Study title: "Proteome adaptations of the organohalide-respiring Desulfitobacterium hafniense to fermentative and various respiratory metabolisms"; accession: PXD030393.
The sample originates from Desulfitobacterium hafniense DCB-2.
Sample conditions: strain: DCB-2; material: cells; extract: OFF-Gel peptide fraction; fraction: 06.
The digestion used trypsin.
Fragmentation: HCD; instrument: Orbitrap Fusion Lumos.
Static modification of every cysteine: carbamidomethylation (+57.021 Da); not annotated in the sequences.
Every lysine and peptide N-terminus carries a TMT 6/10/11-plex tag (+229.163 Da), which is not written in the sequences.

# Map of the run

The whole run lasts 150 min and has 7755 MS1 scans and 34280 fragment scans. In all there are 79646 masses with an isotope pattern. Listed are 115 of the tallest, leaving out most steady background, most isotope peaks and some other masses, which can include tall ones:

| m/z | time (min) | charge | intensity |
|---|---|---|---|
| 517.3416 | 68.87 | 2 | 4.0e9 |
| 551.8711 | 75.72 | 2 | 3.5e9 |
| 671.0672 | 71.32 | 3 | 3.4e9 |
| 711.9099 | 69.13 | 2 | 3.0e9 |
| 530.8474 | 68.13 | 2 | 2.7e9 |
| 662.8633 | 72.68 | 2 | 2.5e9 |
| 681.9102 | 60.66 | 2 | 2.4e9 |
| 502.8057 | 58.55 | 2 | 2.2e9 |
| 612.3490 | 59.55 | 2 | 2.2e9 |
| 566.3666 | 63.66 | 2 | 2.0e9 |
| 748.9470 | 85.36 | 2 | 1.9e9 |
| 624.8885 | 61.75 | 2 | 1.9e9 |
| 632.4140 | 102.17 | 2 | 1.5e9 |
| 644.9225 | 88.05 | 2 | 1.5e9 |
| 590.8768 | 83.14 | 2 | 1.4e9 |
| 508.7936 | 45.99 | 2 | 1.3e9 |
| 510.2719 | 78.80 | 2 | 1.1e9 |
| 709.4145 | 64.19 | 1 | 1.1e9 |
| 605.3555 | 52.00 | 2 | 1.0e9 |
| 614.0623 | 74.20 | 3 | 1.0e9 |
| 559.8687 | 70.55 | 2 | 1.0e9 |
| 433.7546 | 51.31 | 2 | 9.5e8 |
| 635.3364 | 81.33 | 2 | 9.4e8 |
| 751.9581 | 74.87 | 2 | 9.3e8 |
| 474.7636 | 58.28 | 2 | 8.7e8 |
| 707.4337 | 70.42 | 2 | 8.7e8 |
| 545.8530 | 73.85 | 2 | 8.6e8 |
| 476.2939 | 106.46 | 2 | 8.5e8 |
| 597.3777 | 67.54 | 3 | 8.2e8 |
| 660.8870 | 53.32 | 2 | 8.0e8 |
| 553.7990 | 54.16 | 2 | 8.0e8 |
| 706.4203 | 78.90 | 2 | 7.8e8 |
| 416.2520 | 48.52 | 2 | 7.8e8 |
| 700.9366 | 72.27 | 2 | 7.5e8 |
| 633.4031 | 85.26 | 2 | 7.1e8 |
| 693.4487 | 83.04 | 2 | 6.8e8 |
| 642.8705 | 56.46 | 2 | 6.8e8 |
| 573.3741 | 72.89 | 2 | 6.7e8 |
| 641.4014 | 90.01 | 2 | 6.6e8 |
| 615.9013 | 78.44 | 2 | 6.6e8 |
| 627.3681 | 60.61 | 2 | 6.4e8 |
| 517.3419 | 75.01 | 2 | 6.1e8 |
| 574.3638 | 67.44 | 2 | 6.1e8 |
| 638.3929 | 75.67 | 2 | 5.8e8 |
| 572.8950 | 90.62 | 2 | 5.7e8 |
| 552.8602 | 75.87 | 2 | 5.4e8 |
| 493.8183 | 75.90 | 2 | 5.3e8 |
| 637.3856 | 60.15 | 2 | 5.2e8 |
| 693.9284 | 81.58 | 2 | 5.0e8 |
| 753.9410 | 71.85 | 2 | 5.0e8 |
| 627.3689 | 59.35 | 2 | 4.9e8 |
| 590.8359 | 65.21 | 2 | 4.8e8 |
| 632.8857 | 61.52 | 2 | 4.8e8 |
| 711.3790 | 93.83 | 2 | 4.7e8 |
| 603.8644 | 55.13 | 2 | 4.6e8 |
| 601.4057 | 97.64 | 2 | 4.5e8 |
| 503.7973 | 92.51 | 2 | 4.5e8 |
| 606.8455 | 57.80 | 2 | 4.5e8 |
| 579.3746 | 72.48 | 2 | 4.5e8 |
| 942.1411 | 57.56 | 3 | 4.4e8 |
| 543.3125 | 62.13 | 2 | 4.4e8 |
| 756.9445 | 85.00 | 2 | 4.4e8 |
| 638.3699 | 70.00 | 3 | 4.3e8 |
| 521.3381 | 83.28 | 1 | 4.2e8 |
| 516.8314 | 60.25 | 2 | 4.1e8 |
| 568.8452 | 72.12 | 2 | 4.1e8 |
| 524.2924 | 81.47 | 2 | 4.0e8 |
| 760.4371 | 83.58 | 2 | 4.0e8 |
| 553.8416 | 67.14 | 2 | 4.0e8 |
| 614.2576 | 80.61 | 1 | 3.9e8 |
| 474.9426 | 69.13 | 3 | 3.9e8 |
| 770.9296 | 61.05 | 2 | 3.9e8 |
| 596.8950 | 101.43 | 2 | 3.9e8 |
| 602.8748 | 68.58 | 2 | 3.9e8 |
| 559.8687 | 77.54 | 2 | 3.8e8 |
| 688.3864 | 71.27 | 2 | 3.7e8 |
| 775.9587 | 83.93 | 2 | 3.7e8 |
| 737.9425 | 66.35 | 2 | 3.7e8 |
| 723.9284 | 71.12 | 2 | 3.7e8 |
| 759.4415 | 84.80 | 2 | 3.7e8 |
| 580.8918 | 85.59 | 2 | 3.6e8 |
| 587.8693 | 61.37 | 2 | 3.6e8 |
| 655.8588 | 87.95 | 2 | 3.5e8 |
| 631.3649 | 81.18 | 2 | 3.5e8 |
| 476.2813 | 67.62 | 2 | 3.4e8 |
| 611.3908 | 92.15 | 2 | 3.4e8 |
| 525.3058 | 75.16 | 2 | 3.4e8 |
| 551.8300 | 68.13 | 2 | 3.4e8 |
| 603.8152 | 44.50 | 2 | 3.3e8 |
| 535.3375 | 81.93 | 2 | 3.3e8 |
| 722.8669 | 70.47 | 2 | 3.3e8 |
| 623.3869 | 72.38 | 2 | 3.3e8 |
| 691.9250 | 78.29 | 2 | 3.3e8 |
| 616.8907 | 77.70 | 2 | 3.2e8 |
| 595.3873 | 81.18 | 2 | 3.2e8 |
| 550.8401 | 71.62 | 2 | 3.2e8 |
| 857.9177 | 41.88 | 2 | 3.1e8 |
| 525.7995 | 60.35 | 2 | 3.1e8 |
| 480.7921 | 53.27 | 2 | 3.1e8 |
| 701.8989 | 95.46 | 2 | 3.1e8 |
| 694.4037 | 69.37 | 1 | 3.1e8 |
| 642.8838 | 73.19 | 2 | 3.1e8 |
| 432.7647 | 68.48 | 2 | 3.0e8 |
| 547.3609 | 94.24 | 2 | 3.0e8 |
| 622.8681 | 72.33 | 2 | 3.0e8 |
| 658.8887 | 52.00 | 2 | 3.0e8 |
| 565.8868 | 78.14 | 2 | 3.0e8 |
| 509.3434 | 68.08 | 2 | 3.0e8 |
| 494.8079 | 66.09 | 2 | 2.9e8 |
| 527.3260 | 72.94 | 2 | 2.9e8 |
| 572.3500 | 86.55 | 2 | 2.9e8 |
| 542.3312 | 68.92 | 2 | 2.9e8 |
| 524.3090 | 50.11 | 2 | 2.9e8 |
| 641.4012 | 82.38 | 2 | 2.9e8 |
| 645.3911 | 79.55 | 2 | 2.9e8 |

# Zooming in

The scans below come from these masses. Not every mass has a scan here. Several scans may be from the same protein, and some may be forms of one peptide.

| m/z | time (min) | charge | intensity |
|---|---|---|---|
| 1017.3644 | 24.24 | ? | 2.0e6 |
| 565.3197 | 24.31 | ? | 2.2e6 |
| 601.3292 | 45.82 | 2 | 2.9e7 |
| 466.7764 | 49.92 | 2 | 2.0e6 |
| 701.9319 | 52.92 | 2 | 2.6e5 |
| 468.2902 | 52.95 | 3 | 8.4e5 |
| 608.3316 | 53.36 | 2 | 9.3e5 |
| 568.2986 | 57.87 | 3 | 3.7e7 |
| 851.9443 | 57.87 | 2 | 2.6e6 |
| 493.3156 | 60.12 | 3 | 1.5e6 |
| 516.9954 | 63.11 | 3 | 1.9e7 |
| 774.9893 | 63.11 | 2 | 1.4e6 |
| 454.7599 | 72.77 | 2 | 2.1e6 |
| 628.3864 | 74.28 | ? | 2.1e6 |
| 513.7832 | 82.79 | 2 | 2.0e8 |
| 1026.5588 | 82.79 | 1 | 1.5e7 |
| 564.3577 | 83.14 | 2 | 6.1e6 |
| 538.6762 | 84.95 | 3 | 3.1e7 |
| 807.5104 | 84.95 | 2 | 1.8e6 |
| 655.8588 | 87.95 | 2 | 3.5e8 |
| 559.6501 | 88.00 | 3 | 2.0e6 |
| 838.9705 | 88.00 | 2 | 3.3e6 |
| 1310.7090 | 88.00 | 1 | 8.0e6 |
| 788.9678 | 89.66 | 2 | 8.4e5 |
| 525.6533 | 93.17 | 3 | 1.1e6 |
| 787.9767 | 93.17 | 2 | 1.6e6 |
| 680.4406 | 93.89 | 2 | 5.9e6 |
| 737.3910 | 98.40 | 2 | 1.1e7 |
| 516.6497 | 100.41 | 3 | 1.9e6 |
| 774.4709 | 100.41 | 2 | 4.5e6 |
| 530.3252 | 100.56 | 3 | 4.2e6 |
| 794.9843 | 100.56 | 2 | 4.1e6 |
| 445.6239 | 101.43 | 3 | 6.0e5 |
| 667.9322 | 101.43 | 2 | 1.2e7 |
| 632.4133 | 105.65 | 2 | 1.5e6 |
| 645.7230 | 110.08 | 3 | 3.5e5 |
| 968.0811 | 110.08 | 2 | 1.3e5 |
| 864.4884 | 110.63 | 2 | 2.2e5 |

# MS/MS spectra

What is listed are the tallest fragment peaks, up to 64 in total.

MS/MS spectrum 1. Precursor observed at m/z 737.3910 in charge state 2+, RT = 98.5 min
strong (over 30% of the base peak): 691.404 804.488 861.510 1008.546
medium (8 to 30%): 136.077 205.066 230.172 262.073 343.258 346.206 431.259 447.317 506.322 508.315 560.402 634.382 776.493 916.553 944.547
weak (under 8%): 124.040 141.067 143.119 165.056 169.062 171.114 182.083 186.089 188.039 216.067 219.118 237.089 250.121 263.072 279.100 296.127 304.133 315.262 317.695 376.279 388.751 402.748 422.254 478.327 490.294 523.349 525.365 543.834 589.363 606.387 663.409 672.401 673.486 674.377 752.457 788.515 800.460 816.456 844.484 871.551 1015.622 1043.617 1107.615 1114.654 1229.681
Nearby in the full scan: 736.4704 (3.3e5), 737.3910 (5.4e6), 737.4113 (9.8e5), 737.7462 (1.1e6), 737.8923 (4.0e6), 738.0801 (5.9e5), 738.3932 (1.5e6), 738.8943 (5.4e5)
Peak assignments: y1 (182.083); y2 (296.127); b1 (343.258); b2 (506.322); b3 (634.382); b4 (691.404); b5 (804.488); b6 (861.510); b7 (1008.546); b8 (1107.615); y2-NH3 (279.100); b4-NH3 (674.377); b6-NH3 (844.484); b7-CH4SO (944.547); b8-CH4SO (1043.617); b9-CH4SO (1114.654); a1 (315.262); a2 (478.327); a3 (606.387); a4 (663.409); a5 (776.493); internal GI-CO (143.119); internal GI (171.114); internal QG (186.089); internal GM(ox) (205.066); internal GM(ox)V (304.133); Imm-Y (136.077); tag ion (230.172)
Possible identities:
1) LYQGIGM(ox)VANY [secure]

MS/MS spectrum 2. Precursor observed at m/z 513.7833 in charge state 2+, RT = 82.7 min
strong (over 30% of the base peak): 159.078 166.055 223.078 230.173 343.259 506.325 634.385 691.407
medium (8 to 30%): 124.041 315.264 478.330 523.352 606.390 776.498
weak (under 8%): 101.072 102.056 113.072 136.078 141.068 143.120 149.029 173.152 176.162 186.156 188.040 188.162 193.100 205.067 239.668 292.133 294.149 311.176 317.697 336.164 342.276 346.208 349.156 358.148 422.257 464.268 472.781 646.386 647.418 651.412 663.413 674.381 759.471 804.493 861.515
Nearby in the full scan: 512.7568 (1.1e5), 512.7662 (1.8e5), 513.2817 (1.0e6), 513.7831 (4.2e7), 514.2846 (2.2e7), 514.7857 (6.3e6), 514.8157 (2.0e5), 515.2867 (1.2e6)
Compared with scan 1, this peptide measures about 447.22 Da lighter. The peaks in common include scan 1's b1, b2, b3, b4, b5 and b6.
Peak assignments: y1 (166.055); y2 (223.078); y3 (336.164); b1 (343.259); b2 (506.325); b3 (634.385); b4 (691.407); b5 (804.493); b6 (861.515); y1-CH4SO (102.056); y2-CH4SO (159.078); y2-H2O (205.067); b4-NH3 (674.381); a1 (315.264); a2 (478.330); a3 (606.390); a4 (663.413); a5 (776.498); internal YQ (292.133); internal YQG (349.156); Imm-Q (101.072); Imm-Y (136.078); tag ion (230.173)
Possible identities:
1) LYQGIGM(ox) [secure]

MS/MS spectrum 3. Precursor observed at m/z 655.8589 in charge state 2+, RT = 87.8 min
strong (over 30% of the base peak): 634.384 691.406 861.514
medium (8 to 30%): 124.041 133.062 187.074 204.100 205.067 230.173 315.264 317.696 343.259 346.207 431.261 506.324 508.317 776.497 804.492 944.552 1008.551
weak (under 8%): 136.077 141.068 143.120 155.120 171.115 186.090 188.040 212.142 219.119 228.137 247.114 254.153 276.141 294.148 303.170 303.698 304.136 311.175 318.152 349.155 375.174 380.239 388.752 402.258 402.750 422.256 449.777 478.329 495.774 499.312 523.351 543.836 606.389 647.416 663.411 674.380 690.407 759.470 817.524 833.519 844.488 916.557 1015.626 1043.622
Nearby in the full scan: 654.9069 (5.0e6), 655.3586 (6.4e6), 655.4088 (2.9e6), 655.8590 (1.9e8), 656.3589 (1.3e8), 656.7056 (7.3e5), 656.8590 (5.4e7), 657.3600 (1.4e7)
Against scan 1, the neutral mass is about 163.06 Da lighter. Shared peaks include scan 1's b1, b2, b3, b4, b5, b6 and b7. Shifted by that mass: that scan's y2 to 133.062 (y1 here).
Peak assignments: y1 (133.062); y2 (204.100); y3 (303.170); b1 (343.259); b2 (506.324); b3 (634.384); b4 (691.406); b5 (804.492); b6 (861.514); b7 (1008.551); y2-H2O (186.090); y2-NH3 (187.074); b4-NH3 (674.380); b6-NH3 (844.488); b7-CH4SO (944.552); b8-CH4SO (1043.622); a1 (315.264); a2 (478.329); a3 (606.389); a4 (663.411); a5 (776.497); a6 (833.519); internal GI-CO (143.120); internal GI (171.115); internal GM(ox) (205.067); internal M(ox)V-CO (219.119); internal GIG (228.137); internal M(ox)V (247.114); internal GM(ox)V (304.136); internal IGM(ox) (318.152); internal YQG (349.155); internal GIGM(ox) (375.174); Imm-Y (136.077); tag ion (230.173)
Possible identities:
1) LYQGIGM(ox)VAN [secure]

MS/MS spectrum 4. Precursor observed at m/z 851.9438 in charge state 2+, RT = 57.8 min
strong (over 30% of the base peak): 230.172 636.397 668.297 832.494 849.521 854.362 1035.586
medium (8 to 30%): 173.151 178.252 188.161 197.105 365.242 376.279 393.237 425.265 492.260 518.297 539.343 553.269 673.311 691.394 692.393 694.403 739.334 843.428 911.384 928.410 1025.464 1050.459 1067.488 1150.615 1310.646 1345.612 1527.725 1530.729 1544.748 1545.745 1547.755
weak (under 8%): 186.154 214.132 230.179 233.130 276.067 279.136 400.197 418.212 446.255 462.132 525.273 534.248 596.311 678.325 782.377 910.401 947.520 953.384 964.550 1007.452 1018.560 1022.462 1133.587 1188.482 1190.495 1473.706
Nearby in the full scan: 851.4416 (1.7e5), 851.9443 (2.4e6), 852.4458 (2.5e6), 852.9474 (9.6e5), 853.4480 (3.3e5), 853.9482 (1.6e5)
Peak assignments: y1 (376.279); y2 (539.343); y3 (636.397); y5 (849.521); y5^2+ (425.265); y6 (964.550); y7 (1035.586); y7^2+ (518.297); y8 (1150.615); y9 (1310.646); b1 (393.237); b2 (553.269); b3 (668.297); b4 (739.334); b5 (854.362); b6 (911.384); b7 (1067.488); b7^2+ (534.248); y5-NH3 (832.494); y6-NH3 (947.520); y7-NH3 (1018.560); y8-NH3 (1133.587); b7-NH3 (1050.459); a1 (365.242); a2 (525.273); p-NH3^2+ (843.428); internal GR (214.132); internal CD (276.067); internal AN(deam)GR (400.197); internal CDAN(deam) (462.132); tag ion (230.172)
Possible identities:
1) YCDAN(deam)GRPYK [secure]

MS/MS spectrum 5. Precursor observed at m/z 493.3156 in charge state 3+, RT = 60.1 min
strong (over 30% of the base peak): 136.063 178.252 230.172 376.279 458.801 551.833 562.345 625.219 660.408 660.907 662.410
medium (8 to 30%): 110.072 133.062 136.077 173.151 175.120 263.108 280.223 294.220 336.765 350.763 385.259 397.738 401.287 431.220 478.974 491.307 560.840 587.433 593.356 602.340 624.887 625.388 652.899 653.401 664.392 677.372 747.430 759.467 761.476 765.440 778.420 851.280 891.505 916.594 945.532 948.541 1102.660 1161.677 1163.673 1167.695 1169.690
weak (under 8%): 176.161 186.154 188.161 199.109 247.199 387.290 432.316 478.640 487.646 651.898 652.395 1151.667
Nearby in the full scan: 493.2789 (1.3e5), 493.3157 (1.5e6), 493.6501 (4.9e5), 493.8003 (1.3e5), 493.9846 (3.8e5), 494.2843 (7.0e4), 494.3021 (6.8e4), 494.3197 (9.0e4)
Peak assignments: y1 (376.279); y2 (491.307); y3 (562.345); y4 (677.372); y5 (778.420); y6 (891.505); b1 (587.433); b1^2+ (294.220); b2^2+ (350.763); b3^2+ (401.287); b4 (916.594); b4^2+ (458.801); b6 (1102.660); b6^2+ (551.833); tag ion (230.172)
Possible identities:
1) KLTDADK [secure]

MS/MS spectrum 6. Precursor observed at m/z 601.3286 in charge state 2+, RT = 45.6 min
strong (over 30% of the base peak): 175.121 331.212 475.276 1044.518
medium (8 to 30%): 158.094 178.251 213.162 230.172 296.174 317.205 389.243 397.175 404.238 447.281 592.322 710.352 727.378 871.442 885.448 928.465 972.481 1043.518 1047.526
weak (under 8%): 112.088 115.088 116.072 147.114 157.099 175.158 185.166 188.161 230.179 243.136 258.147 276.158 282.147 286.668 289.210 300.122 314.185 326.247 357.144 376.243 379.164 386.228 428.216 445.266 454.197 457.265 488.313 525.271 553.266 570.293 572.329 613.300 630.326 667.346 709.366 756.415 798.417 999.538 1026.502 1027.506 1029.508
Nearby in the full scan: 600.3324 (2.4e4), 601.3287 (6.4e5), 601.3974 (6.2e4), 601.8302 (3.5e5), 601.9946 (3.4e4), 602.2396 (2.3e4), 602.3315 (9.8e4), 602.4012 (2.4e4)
Peak assignments: y1 (175.121); y3 (331.212); y6 (630.326); y7 (727.378); y8 (798.417); y9 (885.448); b1 (317.205); b2 (404.238); b3 (475.276); b4 (572.329); b6 (756.415); b7 (871.442); b8 (928.465); y1-NH3 (158.094); y3-NH3 (314.185); y6-NH3 (613.300); y7-H2O (709.366); y7-NH3 (710.352); b2-H2O (386.228); b3-H2O (457.265); a1 (289.210); a2 (376.243); a3 (447.281); p-H2O^2+ (592.322); internal GV (157.099); internal PPS (282.147); internal PSD (300.122); internal PSDG (357.144); internal PPSD (397.175); internal PPSDG (454.197); internal PPSDGV (553.266); Imm-R-NH3 (112.088); tag ion (230.172)
Possible identities:
1) SSAPPSDGVR [secure]

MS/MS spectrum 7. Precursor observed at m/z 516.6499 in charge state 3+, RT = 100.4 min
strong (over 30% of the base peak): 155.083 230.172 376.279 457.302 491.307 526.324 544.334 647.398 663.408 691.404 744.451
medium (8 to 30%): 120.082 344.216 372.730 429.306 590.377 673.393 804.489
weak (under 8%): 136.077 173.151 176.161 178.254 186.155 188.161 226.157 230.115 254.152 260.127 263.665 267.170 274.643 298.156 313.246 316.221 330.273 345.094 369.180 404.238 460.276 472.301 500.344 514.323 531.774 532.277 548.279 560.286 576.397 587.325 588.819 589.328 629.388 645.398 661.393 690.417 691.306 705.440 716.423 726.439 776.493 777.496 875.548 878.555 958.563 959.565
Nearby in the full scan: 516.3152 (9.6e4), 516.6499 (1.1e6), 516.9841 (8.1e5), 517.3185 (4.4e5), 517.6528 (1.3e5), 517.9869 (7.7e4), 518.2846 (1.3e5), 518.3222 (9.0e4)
Peak assignments: y1 (376.279); y2 (491.307); y3 (590.377); y4 (647.398); y5 (744.451); y5^2+ (372.730); b1 (344.216); b2 (457.302); b3 (544.334); b4 (691.404); b5 (804.489); b7 (958.563); y4-H2O (629.388); y5-H2O (726.439); b3-H2O (526.324); b4-H2O (673.393); a1 (316.221); a2 (429.306); a4 (663.408); a5 (776.493); internal PG (155.083); internal PGV (254.152); internal PGVD (369.180); Imm-F (120.082); tag ion (230.172); a5 iso1 (777.496); b7 iso1 (959.565)
Possible identities:
1) NLSFLPGVDK [secure]

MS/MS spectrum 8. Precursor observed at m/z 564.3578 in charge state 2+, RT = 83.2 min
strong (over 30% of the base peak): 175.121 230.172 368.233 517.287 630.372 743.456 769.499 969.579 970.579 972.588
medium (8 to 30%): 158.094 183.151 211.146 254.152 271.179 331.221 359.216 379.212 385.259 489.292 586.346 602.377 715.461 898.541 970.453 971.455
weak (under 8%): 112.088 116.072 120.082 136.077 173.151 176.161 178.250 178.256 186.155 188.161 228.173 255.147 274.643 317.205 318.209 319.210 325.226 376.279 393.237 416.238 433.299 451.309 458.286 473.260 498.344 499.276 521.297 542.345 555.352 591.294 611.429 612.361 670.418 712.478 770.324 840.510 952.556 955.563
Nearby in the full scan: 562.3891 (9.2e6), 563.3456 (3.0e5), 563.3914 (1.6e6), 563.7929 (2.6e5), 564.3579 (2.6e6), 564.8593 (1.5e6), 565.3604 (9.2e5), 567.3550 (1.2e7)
Peak assignments: y1 (175.121); y3 (385.259); y4 (498.344); y5 (611.429); y6 (712.478); y7 (769.499); b1 (359.216); b2 (416.238); b3 (517.287); b4 (630.372); b5 (743.456); b6 (840.510); y1-NH3 (158.094); y2-NH3 (271.179); y3-NH3 (368.233); b3-H2O (499.276); b4-H2O (612.361); a1 (331.221); a3 (489.292); a4 (602.377); a5 (715.461); p-H2O^2+ (555.352); internal IP-CO (183.151); internal IP (211.146); Imm-R-NH3 (112.088); tag ion (230.172)
Possible identities:
1) EGTLIPIR [secure]

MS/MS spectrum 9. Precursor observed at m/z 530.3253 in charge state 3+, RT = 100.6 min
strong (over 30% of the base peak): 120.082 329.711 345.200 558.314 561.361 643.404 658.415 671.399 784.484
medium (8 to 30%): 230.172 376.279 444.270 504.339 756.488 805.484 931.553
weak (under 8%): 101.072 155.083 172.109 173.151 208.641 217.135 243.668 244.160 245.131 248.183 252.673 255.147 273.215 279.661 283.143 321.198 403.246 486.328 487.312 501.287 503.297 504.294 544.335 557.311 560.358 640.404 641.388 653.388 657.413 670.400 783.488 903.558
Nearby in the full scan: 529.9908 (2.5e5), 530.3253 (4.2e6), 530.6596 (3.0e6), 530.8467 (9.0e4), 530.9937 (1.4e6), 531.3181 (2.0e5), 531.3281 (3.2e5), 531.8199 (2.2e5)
Peak assignments: y1 (376.279); y2 (504.339); y2^2+ (252.673); y3 (561.361); y4 (658.415); y4^2+ (329.711); y5 (805.484); y5^2+ (403.246); b1 (345.200); b2 (444.270); b3 (558.314); b4 (671.399); b5 (784.484); b6 (931.553); y2-H2O (486.328); y2-NH3 (487.312); y2-NH3^2+ (244.160); y3-NH3 (544.335); y4-H2O (640.404); y4-NH3 (641.388); y4-NH3^2+ (321.198); b4-H2O (653.388); a4 (643.404); a5 (756.488); a6 (903.558); internal PG (155.083); internal FP-CO (217.135); internal FP (245.131); internal PGQ (283.143); Imm-Q (101.072); Imm-F (120.082); tag ion (230.172)
Possible identities:
1) N(deam)VNLIFPGQK [secure]

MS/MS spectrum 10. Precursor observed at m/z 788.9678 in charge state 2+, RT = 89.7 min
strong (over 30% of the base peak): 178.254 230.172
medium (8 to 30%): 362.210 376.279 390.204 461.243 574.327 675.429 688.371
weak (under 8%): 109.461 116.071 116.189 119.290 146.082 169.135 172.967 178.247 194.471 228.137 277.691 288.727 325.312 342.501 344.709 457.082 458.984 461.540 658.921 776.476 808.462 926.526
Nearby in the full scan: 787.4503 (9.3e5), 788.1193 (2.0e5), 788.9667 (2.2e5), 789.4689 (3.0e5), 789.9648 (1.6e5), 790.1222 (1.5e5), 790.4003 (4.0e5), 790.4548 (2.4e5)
Peak assignments: y1 (376.279); y4 (675.429); y5 (776.476); b1 (390.204); b2 (461.243); b3 (574.327); b4 (688.371); a1 (362.210); tag ion (230.172)
Possible identities:
1) CALNLTGIEK [secure]

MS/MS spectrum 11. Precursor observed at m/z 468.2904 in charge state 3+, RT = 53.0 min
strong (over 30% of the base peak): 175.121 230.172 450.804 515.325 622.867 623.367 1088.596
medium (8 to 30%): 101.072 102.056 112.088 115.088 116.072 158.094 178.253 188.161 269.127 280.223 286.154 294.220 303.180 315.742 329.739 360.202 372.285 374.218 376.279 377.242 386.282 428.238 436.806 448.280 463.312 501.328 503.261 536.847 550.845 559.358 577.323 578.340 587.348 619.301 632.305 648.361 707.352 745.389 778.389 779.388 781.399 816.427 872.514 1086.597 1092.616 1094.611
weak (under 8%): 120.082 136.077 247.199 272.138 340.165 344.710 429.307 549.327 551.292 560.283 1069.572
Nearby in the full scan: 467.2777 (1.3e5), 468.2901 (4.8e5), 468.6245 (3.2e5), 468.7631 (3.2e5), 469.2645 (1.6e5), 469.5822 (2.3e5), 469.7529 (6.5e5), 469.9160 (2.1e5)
Peak assignments: y1 (175.121); y2 (303.180); y3 (374.218); y4 (503.261); y5 (632.305); y6 (745.389); y7 (816.427); b1^2+ (294.220); b2^2+ (329.739); b3^2+ (386.282); b4^2+ (450.804); b5^2+ (515.325); b6^2+ (550.845); y1-NH3 (158.094); y2-NH3 (286.154); Imm-Q (101.072); Imm-E (102.056); Imm-R-NH3 (112.088); tag ion (230.172)
Possible identities:
1) KALEEAQR [secure]

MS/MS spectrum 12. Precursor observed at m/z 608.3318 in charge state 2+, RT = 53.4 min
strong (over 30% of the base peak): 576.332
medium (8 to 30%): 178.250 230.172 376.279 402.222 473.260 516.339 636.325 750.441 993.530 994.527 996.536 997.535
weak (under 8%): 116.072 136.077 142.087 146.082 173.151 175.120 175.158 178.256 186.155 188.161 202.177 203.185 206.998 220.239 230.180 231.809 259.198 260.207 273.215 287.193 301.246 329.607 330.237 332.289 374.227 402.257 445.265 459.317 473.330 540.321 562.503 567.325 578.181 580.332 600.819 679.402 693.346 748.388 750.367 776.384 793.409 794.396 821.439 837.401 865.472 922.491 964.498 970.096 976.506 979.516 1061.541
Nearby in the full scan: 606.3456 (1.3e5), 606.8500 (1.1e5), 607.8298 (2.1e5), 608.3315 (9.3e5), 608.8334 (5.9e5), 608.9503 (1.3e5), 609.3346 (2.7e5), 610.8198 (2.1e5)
Peak assignments: y1 (376.279); y3 (580.332); b1 (287.193); b2 (402.222); b3 (473.260); b4 (636.325); b5 (693.346); y2-CH4SO (459.317); y3-CH4SO (516.339); y4-CH4SO (679.402); y5-CH4SO (750.441); y6-CH4SO (865.472); b6-CH4SO (776.384); a1 (259.198); a2 (374.227); a3 (445.265); p-CH4SO^2+ (576.332); Imm-Y (136.077); tag ion (230.172)
Possible identities:
1) GDAYGM(ox)K [secure]

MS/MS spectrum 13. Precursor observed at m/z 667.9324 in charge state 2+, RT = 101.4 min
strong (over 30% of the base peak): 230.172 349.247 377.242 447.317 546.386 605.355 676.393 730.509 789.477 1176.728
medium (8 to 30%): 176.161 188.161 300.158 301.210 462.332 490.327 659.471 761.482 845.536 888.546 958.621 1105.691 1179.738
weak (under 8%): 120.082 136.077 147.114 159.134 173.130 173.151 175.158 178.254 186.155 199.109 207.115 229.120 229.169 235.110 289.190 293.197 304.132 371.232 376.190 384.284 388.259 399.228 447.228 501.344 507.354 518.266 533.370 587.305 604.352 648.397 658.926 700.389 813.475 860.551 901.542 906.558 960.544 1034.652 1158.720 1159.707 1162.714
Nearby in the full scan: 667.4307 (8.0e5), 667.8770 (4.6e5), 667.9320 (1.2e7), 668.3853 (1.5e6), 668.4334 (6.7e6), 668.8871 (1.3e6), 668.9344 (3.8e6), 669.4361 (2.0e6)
Peak assignments: y2 (447.317); y3 (546.386); y4 (659.471); y5 (730.509); y6 (845.536); y7 (958.621); b1 (377.242); b2 (490.327); b3 (605.355); b4 (676.393); b5 (789.477); b6 (888.546); a1 (349.247); a2 (462.332); a4 (648.397); a5 (761.482); a6 (860.551); p-H2O^2+ (658.926); internal ID (229.120); internal IDA (300.158); internal DALV (399.228); Imm-F (120.082); tag ion (230.172)
Possible identities:
1) FIDALVKA [secure]

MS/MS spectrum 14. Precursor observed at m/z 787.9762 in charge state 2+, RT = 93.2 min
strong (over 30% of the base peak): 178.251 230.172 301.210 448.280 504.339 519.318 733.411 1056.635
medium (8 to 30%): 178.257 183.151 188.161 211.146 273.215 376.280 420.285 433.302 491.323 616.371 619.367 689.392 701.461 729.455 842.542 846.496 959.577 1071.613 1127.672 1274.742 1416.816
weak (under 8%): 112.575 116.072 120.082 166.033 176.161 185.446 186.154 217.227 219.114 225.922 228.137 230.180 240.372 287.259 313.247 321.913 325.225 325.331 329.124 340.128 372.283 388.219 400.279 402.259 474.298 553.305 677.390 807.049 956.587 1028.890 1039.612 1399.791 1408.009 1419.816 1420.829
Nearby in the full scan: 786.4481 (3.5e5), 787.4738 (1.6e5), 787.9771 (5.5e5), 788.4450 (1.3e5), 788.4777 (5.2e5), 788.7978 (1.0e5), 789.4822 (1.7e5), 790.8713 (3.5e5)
Peak assignments: y1 (376.280); y2 (433.302); y3 (504.339); y4 (619.367); y5 (733.411); y6 (846.496); y7 (959.577); y8 (1056.635); y9 (1127.672); y10 (1274.742); b1 (301.210); b2 (448.280); b3 (519.318); b4 (616.371); b5 (729.455); b6 (842.542); b7 (956.587); b8 (1071.613); y8-NH3 (1039.612); a1 (273.215); a2 (420.285); a3 (491.323); a5 (701.461); internal PI-CO (183.151); internal PI (211.146); internal FA (219.114); internal IN (228.137); internal PIIND (553.305); Imm-F (120.082); tag ion (230.172)
Possible identities:
1) AFAPIINDAGK [secure]

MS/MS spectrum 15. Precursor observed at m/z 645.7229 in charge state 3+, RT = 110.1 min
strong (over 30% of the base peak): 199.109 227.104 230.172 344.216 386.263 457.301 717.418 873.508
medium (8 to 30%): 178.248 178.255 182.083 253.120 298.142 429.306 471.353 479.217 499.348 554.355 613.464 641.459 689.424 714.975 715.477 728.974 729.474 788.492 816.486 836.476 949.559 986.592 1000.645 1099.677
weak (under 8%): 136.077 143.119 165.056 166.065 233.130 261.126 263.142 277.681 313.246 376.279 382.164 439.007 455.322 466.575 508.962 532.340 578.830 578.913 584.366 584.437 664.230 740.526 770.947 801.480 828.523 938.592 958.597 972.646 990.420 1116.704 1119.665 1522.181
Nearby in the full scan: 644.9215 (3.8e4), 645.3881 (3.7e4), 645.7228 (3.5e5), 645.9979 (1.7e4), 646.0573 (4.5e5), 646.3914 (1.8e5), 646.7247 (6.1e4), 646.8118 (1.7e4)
Peak assignments: y1 (182.083); y2 (253.120); y3 (382.164); y4 (479.217); y5 (836.476); y6 (949.559); y8 (1119.665); b1 (344.216); b2 (457.301); b3 (554.355); b4 (717.418); b5 (816.486); b6 (873.508); b7 (986.592); b8 (1099.677); b9^2+ (728.974); a2 (429.306); a4 (689.424); a5 (788.492); a7 (958.597); internal PE-CO (199.109); internal PE (227.104); internal PY-CO (233.130); internal PY (261.126); internal YV (263.142); internal PEA (298.142); internal KP (455.322); internal LK (471.353); internal KPE (584.366); internal ILK (584.437); internal GILK (641.459); Imm-Y (136.077); tag ion (230.172); b9^2+ iso1 (729.474)
Possible identities:
1) NLPYVGILKPEAY [secure]

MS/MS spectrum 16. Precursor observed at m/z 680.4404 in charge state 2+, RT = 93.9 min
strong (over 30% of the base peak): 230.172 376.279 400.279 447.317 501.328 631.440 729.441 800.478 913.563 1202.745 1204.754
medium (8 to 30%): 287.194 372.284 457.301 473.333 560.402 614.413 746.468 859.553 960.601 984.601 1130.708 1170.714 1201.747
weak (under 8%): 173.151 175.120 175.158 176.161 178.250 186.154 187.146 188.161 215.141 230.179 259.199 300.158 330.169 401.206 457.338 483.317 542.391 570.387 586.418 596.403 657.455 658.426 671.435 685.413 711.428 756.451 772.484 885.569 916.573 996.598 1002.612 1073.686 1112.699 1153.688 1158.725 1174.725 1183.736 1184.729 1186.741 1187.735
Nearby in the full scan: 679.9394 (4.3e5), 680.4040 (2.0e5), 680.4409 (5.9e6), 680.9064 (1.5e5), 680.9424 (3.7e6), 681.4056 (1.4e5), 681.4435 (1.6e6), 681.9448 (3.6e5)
Peak assignments: y1 (376.279); y2 (447.317); y3 (560.402); y4 (631.440); y5 (746.468); y6 (859.553); y7 (960.601); y8 (1073.686); b1 (287.194); b2 (400.279); b3 (501.328); b4 (614.413); b5 (729.441); b6 (800.478); b7 (913.563); b8 (984.601); y3-H2O (542.391); b3-H2O (483.317); b4-H2O (596.403); b5-H2O (711.428); a1 (259.199); a2 (372.284); a3 (473.333); a4 (586.418); a6 (772.484); a7 (885.569); p-H2O^2+ (671.435); internal LT-CO (187.146); internal LT (215.141); internal IDA (300.158); internal TID (330.169); internal TIDA (401.206); tag ion (230.172)
Possible identities:
1) GLTIDALAK [secure]

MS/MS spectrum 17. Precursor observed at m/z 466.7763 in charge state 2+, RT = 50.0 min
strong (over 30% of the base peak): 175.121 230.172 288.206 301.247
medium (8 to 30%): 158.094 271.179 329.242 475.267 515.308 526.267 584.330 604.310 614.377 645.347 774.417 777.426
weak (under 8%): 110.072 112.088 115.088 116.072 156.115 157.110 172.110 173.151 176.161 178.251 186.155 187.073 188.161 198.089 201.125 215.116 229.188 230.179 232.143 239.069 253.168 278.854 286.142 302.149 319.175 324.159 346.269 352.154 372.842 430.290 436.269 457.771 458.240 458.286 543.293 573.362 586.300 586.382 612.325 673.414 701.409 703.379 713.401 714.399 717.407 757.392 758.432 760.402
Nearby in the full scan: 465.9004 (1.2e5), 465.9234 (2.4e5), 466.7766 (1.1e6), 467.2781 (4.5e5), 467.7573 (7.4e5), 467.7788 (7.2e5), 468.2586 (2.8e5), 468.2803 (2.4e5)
Peak assignments: y1 (175.121); y2 (232.143); y3 (319.175); y5 (475.267); y6 (604.310); b1 (329.242); b2 (458.286); b3 (515.308); b4 (614.377); b5 (701.409); b6 (758.432); y1-H2O (157.110); y1-NH3 (158.094); y2-NH3 (215.116); y3-NH3 (302.149); y5-NH3 (458.240); y6-H2O (586.300); a1 (301.247); a2 (430.290); a4 (586.382); a5 (673.414); p-H2O^2+ (457.771); internal EGV (286.142); Imm-R-NH3 (112.088); tag ion (230.172)
Possible identities:
1) VEGVSGR [secure]

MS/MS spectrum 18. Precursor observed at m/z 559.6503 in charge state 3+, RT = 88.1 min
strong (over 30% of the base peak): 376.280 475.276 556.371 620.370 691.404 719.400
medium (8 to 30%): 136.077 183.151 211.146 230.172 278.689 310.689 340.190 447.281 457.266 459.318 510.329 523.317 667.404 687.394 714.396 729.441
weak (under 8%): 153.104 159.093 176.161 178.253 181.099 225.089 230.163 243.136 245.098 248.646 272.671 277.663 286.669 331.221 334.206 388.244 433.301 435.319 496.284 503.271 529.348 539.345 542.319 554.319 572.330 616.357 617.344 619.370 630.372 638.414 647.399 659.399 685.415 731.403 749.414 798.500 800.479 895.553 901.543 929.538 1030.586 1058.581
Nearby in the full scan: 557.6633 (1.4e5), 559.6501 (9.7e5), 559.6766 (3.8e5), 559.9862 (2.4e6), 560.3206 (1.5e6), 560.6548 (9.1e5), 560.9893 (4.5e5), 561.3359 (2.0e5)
Peak assignments: y6 (617.344); y7 (714.396); b3 (503.271); b4 (616.357); b5 (687.394); b6 (800.479); a3 (475.276); a5 (659.399); Imm-Y (136.077); tag ion (230.172)
Possible identities:
1) GDTLAIYPSGLNAR [probable]

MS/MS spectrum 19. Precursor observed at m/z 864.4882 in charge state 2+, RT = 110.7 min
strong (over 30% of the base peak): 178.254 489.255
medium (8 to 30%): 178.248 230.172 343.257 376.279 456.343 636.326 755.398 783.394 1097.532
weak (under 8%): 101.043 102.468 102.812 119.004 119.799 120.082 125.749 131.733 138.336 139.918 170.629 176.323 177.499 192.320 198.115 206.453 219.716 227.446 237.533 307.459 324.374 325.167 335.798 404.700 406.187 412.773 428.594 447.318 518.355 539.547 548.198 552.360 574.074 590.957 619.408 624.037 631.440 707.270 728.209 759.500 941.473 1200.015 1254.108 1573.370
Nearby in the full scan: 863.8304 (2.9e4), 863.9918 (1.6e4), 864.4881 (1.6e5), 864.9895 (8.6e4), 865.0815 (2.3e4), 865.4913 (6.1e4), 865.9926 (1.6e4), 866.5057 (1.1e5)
Peak assignments: y1 (376.279); y2 (447.318); y3 (518.355); y4 (631.440); y5 (759.500); b3 (489.255); b4 (636.326); b5 (783.394); b7 (1097.532); a5 (755.398); Imm-F (120.082); tag ion (230.172)
Possible identities:
1) SGDFFWQIAAK [secure]

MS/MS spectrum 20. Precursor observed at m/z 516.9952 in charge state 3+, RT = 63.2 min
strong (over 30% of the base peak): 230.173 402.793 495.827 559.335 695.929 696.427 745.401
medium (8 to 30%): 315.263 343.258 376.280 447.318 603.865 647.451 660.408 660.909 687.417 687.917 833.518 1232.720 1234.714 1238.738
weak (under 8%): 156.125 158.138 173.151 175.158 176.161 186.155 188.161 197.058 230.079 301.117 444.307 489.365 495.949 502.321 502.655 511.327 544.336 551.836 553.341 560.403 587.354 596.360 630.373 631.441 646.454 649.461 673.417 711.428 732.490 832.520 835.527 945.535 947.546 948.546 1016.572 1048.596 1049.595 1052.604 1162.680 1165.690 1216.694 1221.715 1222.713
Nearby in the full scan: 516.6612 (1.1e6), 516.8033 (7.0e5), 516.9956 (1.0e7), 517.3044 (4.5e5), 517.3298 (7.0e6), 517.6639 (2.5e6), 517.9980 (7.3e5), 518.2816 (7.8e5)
Peak assignments: y1 (376.280); y2 (447.318); y3^2+ (402.793); y5^2+ (495.827); y6^2+ (553.341); y7^2+ (603.865); b1 (343.258); b2 (444.307); b3 (559.335); b4 (630.373); b5 (745.401); b6^2+ (551.836); b7^2+ (587.354); y6-H2O^2+ (544.336); a1 (315.263); tag ion (230.173)
Possible identities:
1) LTDADKAK [secure]

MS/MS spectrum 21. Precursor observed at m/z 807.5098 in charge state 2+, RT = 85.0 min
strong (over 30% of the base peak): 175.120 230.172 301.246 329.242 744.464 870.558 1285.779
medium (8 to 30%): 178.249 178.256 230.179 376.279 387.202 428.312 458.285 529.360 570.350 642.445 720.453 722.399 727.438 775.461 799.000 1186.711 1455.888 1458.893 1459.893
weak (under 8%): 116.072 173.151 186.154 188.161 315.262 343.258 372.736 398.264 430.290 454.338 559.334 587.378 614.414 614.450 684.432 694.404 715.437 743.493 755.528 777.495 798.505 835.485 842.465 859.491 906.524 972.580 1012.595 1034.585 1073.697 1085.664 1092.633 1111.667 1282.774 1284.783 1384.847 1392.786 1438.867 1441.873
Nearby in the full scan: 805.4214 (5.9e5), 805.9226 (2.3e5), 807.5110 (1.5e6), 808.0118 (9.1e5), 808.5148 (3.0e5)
Peak assignments: y1 (175.120); y3 (387.202); y4 (744.464); y5 (859.491); y6 (972.580); y7 (1085.664); y8 (1186.711); y9 (1285.779); b1 (329.242); b2 (428.312); b3 (529.360); b4 (642.445); b5 (755.528); b6 (870.558); b7^2+ (614.414); b9^2+ (720.453); y4-NH3 (727.438); y5-NH3 (842.465); a1 (301.246); a4 (614.450); p-H2O^2+ (798.505); p-NH3^2+ (799.000); internal DKP (570.350); tag ion (230.172)
Possible identities:
1) VVTLLDKPDR [secure]

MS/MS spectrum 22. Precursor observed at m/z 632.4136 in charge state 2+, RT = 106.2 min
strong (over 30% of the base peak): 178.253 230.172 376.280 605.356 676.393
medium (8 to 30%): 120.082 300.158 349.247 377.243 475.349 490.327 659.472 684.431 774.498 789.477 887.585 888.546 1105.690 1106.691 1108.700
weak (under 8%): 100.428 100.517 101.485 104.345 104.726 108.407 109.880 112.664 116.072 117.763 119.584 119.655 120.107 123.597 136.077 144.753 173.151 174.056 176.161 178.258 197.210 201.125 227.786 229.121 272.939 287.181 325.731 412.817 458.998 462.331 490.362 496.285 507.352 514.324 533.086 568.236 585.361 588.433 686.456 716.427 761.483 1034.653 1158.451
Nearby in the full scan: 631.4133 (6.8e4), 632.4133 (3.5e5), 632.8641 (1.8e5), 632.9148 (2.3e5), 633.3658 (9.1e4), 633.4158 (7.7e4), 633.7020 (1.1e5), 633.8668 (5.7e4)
Relative to scan 13, the neutral mass is about 71.04 Da lighter. Recurring here: scan 13's b1, b2, b3, b4, b5 and b6. Moved by the same mass: that scan's y2 to 376.280 (y1 here), y3 to 475.349 (y2 here), y4 to 588.433 (y3 here), y5 to 659.472 (y4 here), y6 to 774.498 (y5 here).
Peak assignments: y1 (376.280); y2 (475.349); y3 (588.433); y4 (659.472); y5 (774.498); y6 (887.585); b1 (377.243); b2 (490.327); b3 (605.356); b4 (676.393); b5 (789.477); b6 (888.546); a1 (349.247); a2 (462.331); a5 (761.483); internal ID-CO (201.125); internal ID (229.121); internal IDA (300.158); Imm-F (120.082); tag ion (230.172)
Possible identities:
1) FIDALVK [secure]

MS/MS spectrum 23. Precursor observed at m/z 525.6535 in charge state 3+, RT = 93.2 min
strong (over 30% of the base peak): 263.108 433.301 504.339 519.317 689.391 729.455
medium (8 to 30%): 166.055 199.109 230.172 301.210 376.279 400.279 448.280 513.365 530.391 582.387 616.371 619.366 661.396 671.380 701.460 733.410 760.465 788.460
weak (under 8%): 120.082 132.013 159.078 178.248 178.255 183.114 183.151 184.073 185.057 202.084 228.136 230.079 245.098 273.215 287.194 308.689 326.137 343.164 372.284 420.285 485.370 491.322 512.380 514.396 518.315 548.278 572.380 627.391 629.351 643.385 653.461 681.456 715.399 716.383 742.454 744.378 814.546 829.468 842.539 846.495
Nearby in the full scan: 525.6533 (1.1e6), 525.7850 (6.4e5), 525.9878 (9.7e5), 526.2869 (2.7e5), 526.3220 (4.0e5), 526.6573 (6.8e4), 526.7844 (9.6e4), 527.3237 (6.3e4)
The same neutral mass as scan 14, at another charge and at about the same time. Recurring here: scan 14's b5, b6, y1, y2, y3, y4, y5 and y6.
Peak assignments: y1 (376.279); y2 (433.301); y3 (504.339); y4 (619.366); y5 (733.410); y6 (846.495); b1 (301.210); b2 (448.280); b3 (519.317); b4 (616.371); b5 (729.455); b6 (842.539); y5-H2O (715.399); y5-NH3 (716.383); y6-NH3 (829.468); a1 (273.215); a2 (420.285); a3 (491.322); a5 (701.460); a6 (814.546); internal ND-CO (202.084); internal IN (228.136); internal ND (230.079); internal IND (343.164); Imm-F (120.082); tag ion (230.172)
Possible identities:
1) AFAPIINDAGK [secure]

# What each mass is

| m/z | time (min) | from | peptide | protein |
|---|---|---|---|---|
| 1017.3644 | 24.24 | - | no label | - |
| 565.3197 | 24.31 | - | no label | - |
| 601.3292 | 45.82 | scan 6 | SSAPPSDGVR | Hydrogenase, Fe-only (B8FXM1) |
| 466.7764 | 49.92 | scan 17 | VEGVSGR | histidine kinase (B8G182) |
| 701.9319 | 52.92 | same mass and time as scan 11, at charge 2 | KALEEAQR | Precorrin-4 C11-methyltransferase (B8G236) |
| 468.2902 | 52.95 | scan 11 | KALEEAQR | Precorrin-4 C11-methyltransferase (B8G236) |
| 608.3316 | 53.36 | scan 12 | GDAYGM(ox)K | Peptidoglycan-binding LysM (B8FSR2) |
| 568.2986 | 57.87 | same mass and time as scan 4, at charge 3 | YCDAN(deam)GRPYK | Peptidoglycan-binding LysM (B8FSR2) |
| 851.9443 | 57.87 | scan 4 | YCDAN(deam)GRPYK | Peptidoglycan-binding LysM (B8FSR2) |
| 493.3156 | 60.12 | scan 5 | KLTDADK | Peptidoglycan-binding LysM (B8FSR2) |
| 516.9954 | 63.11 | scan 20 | LTDADKAK | Peptidoglycan-binding LysM (B8FSR2) |
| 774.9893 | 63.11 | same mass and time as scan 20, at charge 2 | LTDADKAK | Peptidoglycan-binding LysM (B8FSR2) |
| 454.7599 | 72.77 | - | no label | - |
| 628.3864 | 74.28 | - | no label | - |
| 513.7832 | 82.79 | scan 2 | LYQGIGM(ox) | Peptidoglycan-binding LysM (B8FSR2) |
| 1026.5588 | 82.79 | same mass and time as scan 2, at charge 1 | LYQGIGM(ox) | Peptidoglycan-binding LysM (B8FSR2) |
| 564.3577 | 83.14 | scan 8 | EGTLIPIR | Selenocysteine-specific elongation factor (B8FUK1) |
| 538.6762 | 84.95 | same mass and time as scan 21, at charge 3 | VVTLLDKPDR | Hypoxanthine phosphoribosyltransferase (B8FNW6) |
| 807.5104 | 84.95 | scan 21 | VVTLLDKPDR | Hypoxanthine phosphoribosyltransferase (B8FNW6) |
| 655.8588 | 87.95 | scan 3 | LYQGIGM(ox)VAN | Peptidoglycan-binding LysM (B8FSR2) |
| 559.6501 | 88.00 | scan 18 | GDTLAIYPSGLNAR | Selenocysteine-specific elongation factor (B8FUK1) |
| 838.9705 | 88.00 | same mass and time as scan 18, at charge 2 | GDTLAIYPSGLNAR | Selenocysteine-specific elongation factor (B8FUK1) |
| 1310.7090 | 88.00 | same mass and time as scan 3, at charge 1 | LYQGIGM(ox)VAN | Peptidoglycan-binding LysM (B8FSR2) |
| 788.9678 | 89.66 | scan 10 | CALNLTGIEK | Selenocysteine-specific elongation factor (B8FUK1) |
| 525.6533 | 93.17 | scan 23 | AFAPIINDAGK | histidine kinase (B8G182) |
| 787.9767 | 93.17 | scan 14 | AFAPIINDAGK | histidine kinase (B8G182) |
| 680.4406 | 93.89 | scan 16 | GLTIDALAK | Peptidoglycan-binding LysM (B8FSR2) |
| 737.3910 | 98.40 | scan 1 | LYQGIGM(ox)VANY | Peptidoglycan-binding LysM (B8FSR2) |
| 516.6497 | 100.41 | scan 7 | NLSFLPGVDK | Phosphoesterase RecJ domain protein (B8FR04) |
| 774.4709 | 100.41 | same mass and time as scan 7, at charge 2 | NLSFLPGVDK | Phosphoesterase RecJ domain protein (B8FR04) |
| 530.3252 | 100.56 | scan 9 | N(deam)VNLIFPGQK | Peptidoglycan-binding LysM (B8FSR2) |
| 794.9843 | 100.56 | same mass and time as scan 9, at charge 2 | N(deam)VNLIFPGQK | Peptidoglycan-binding LysM (B8FSR2) |
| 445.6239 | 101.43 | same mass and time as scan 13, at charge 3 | FIDALVKA | Peptidoglycan-binding LysM (B8FSR2) |
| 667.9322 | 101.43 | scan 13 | FIDALVKA | Peptidoglycan-binding LysM (B8FSR2) |
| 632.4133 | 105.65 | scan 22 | FIDALVK | Peptidoglycan-binding LysM (B8FSR2) |
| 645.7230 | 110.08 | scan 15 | NLPYVGILKPEAY | Hypoxanthine phosphoribosyltransferase (B8FNW6) |
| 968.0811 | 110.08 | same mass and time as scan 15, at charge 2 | NLPYVGILKPEAY | Hypoxanthine phosphoribosyltransferase (B8FNW6) |
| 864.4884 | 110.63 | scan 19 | SGDFFWQIAAK | Peptidoglycan-binding LysM (B8FSR2) |

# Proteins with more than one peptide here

- Scans 1, 2, 3, 4, 5, 9, 12, 13, 16, 19, 20 and 22: 12 peptides of Peptidoglycan-binding LysM (Dhaf_2242, B8FSR2). These scans cover residues 74-84, 86-94, 101-110, 141-151, 225-231, 266-275, 281-289 and 319-326 of its 334 residues.
- Scans 8, 10 and 18: 3 peptides of Selenocysteine-specific elongation factor (Dhaf_4266, B8FUK1). These scans cover residues 209-222, 242-251 and 263-270 of its 634 residues.
- Scans 14, 17 and 23: 2 peptides of histidine kinase (Dhaf_1240, B8G182). These scans cover residues 128-134 and 138-148 of its 541 residues.
- Scans 15 and 21: 2 peptides of Hypoxanthine phosphoribosyltransferase (Dhaf_1437, B8FNW6). These scans cover residues 124-133 and 165-177 of its 181 residues.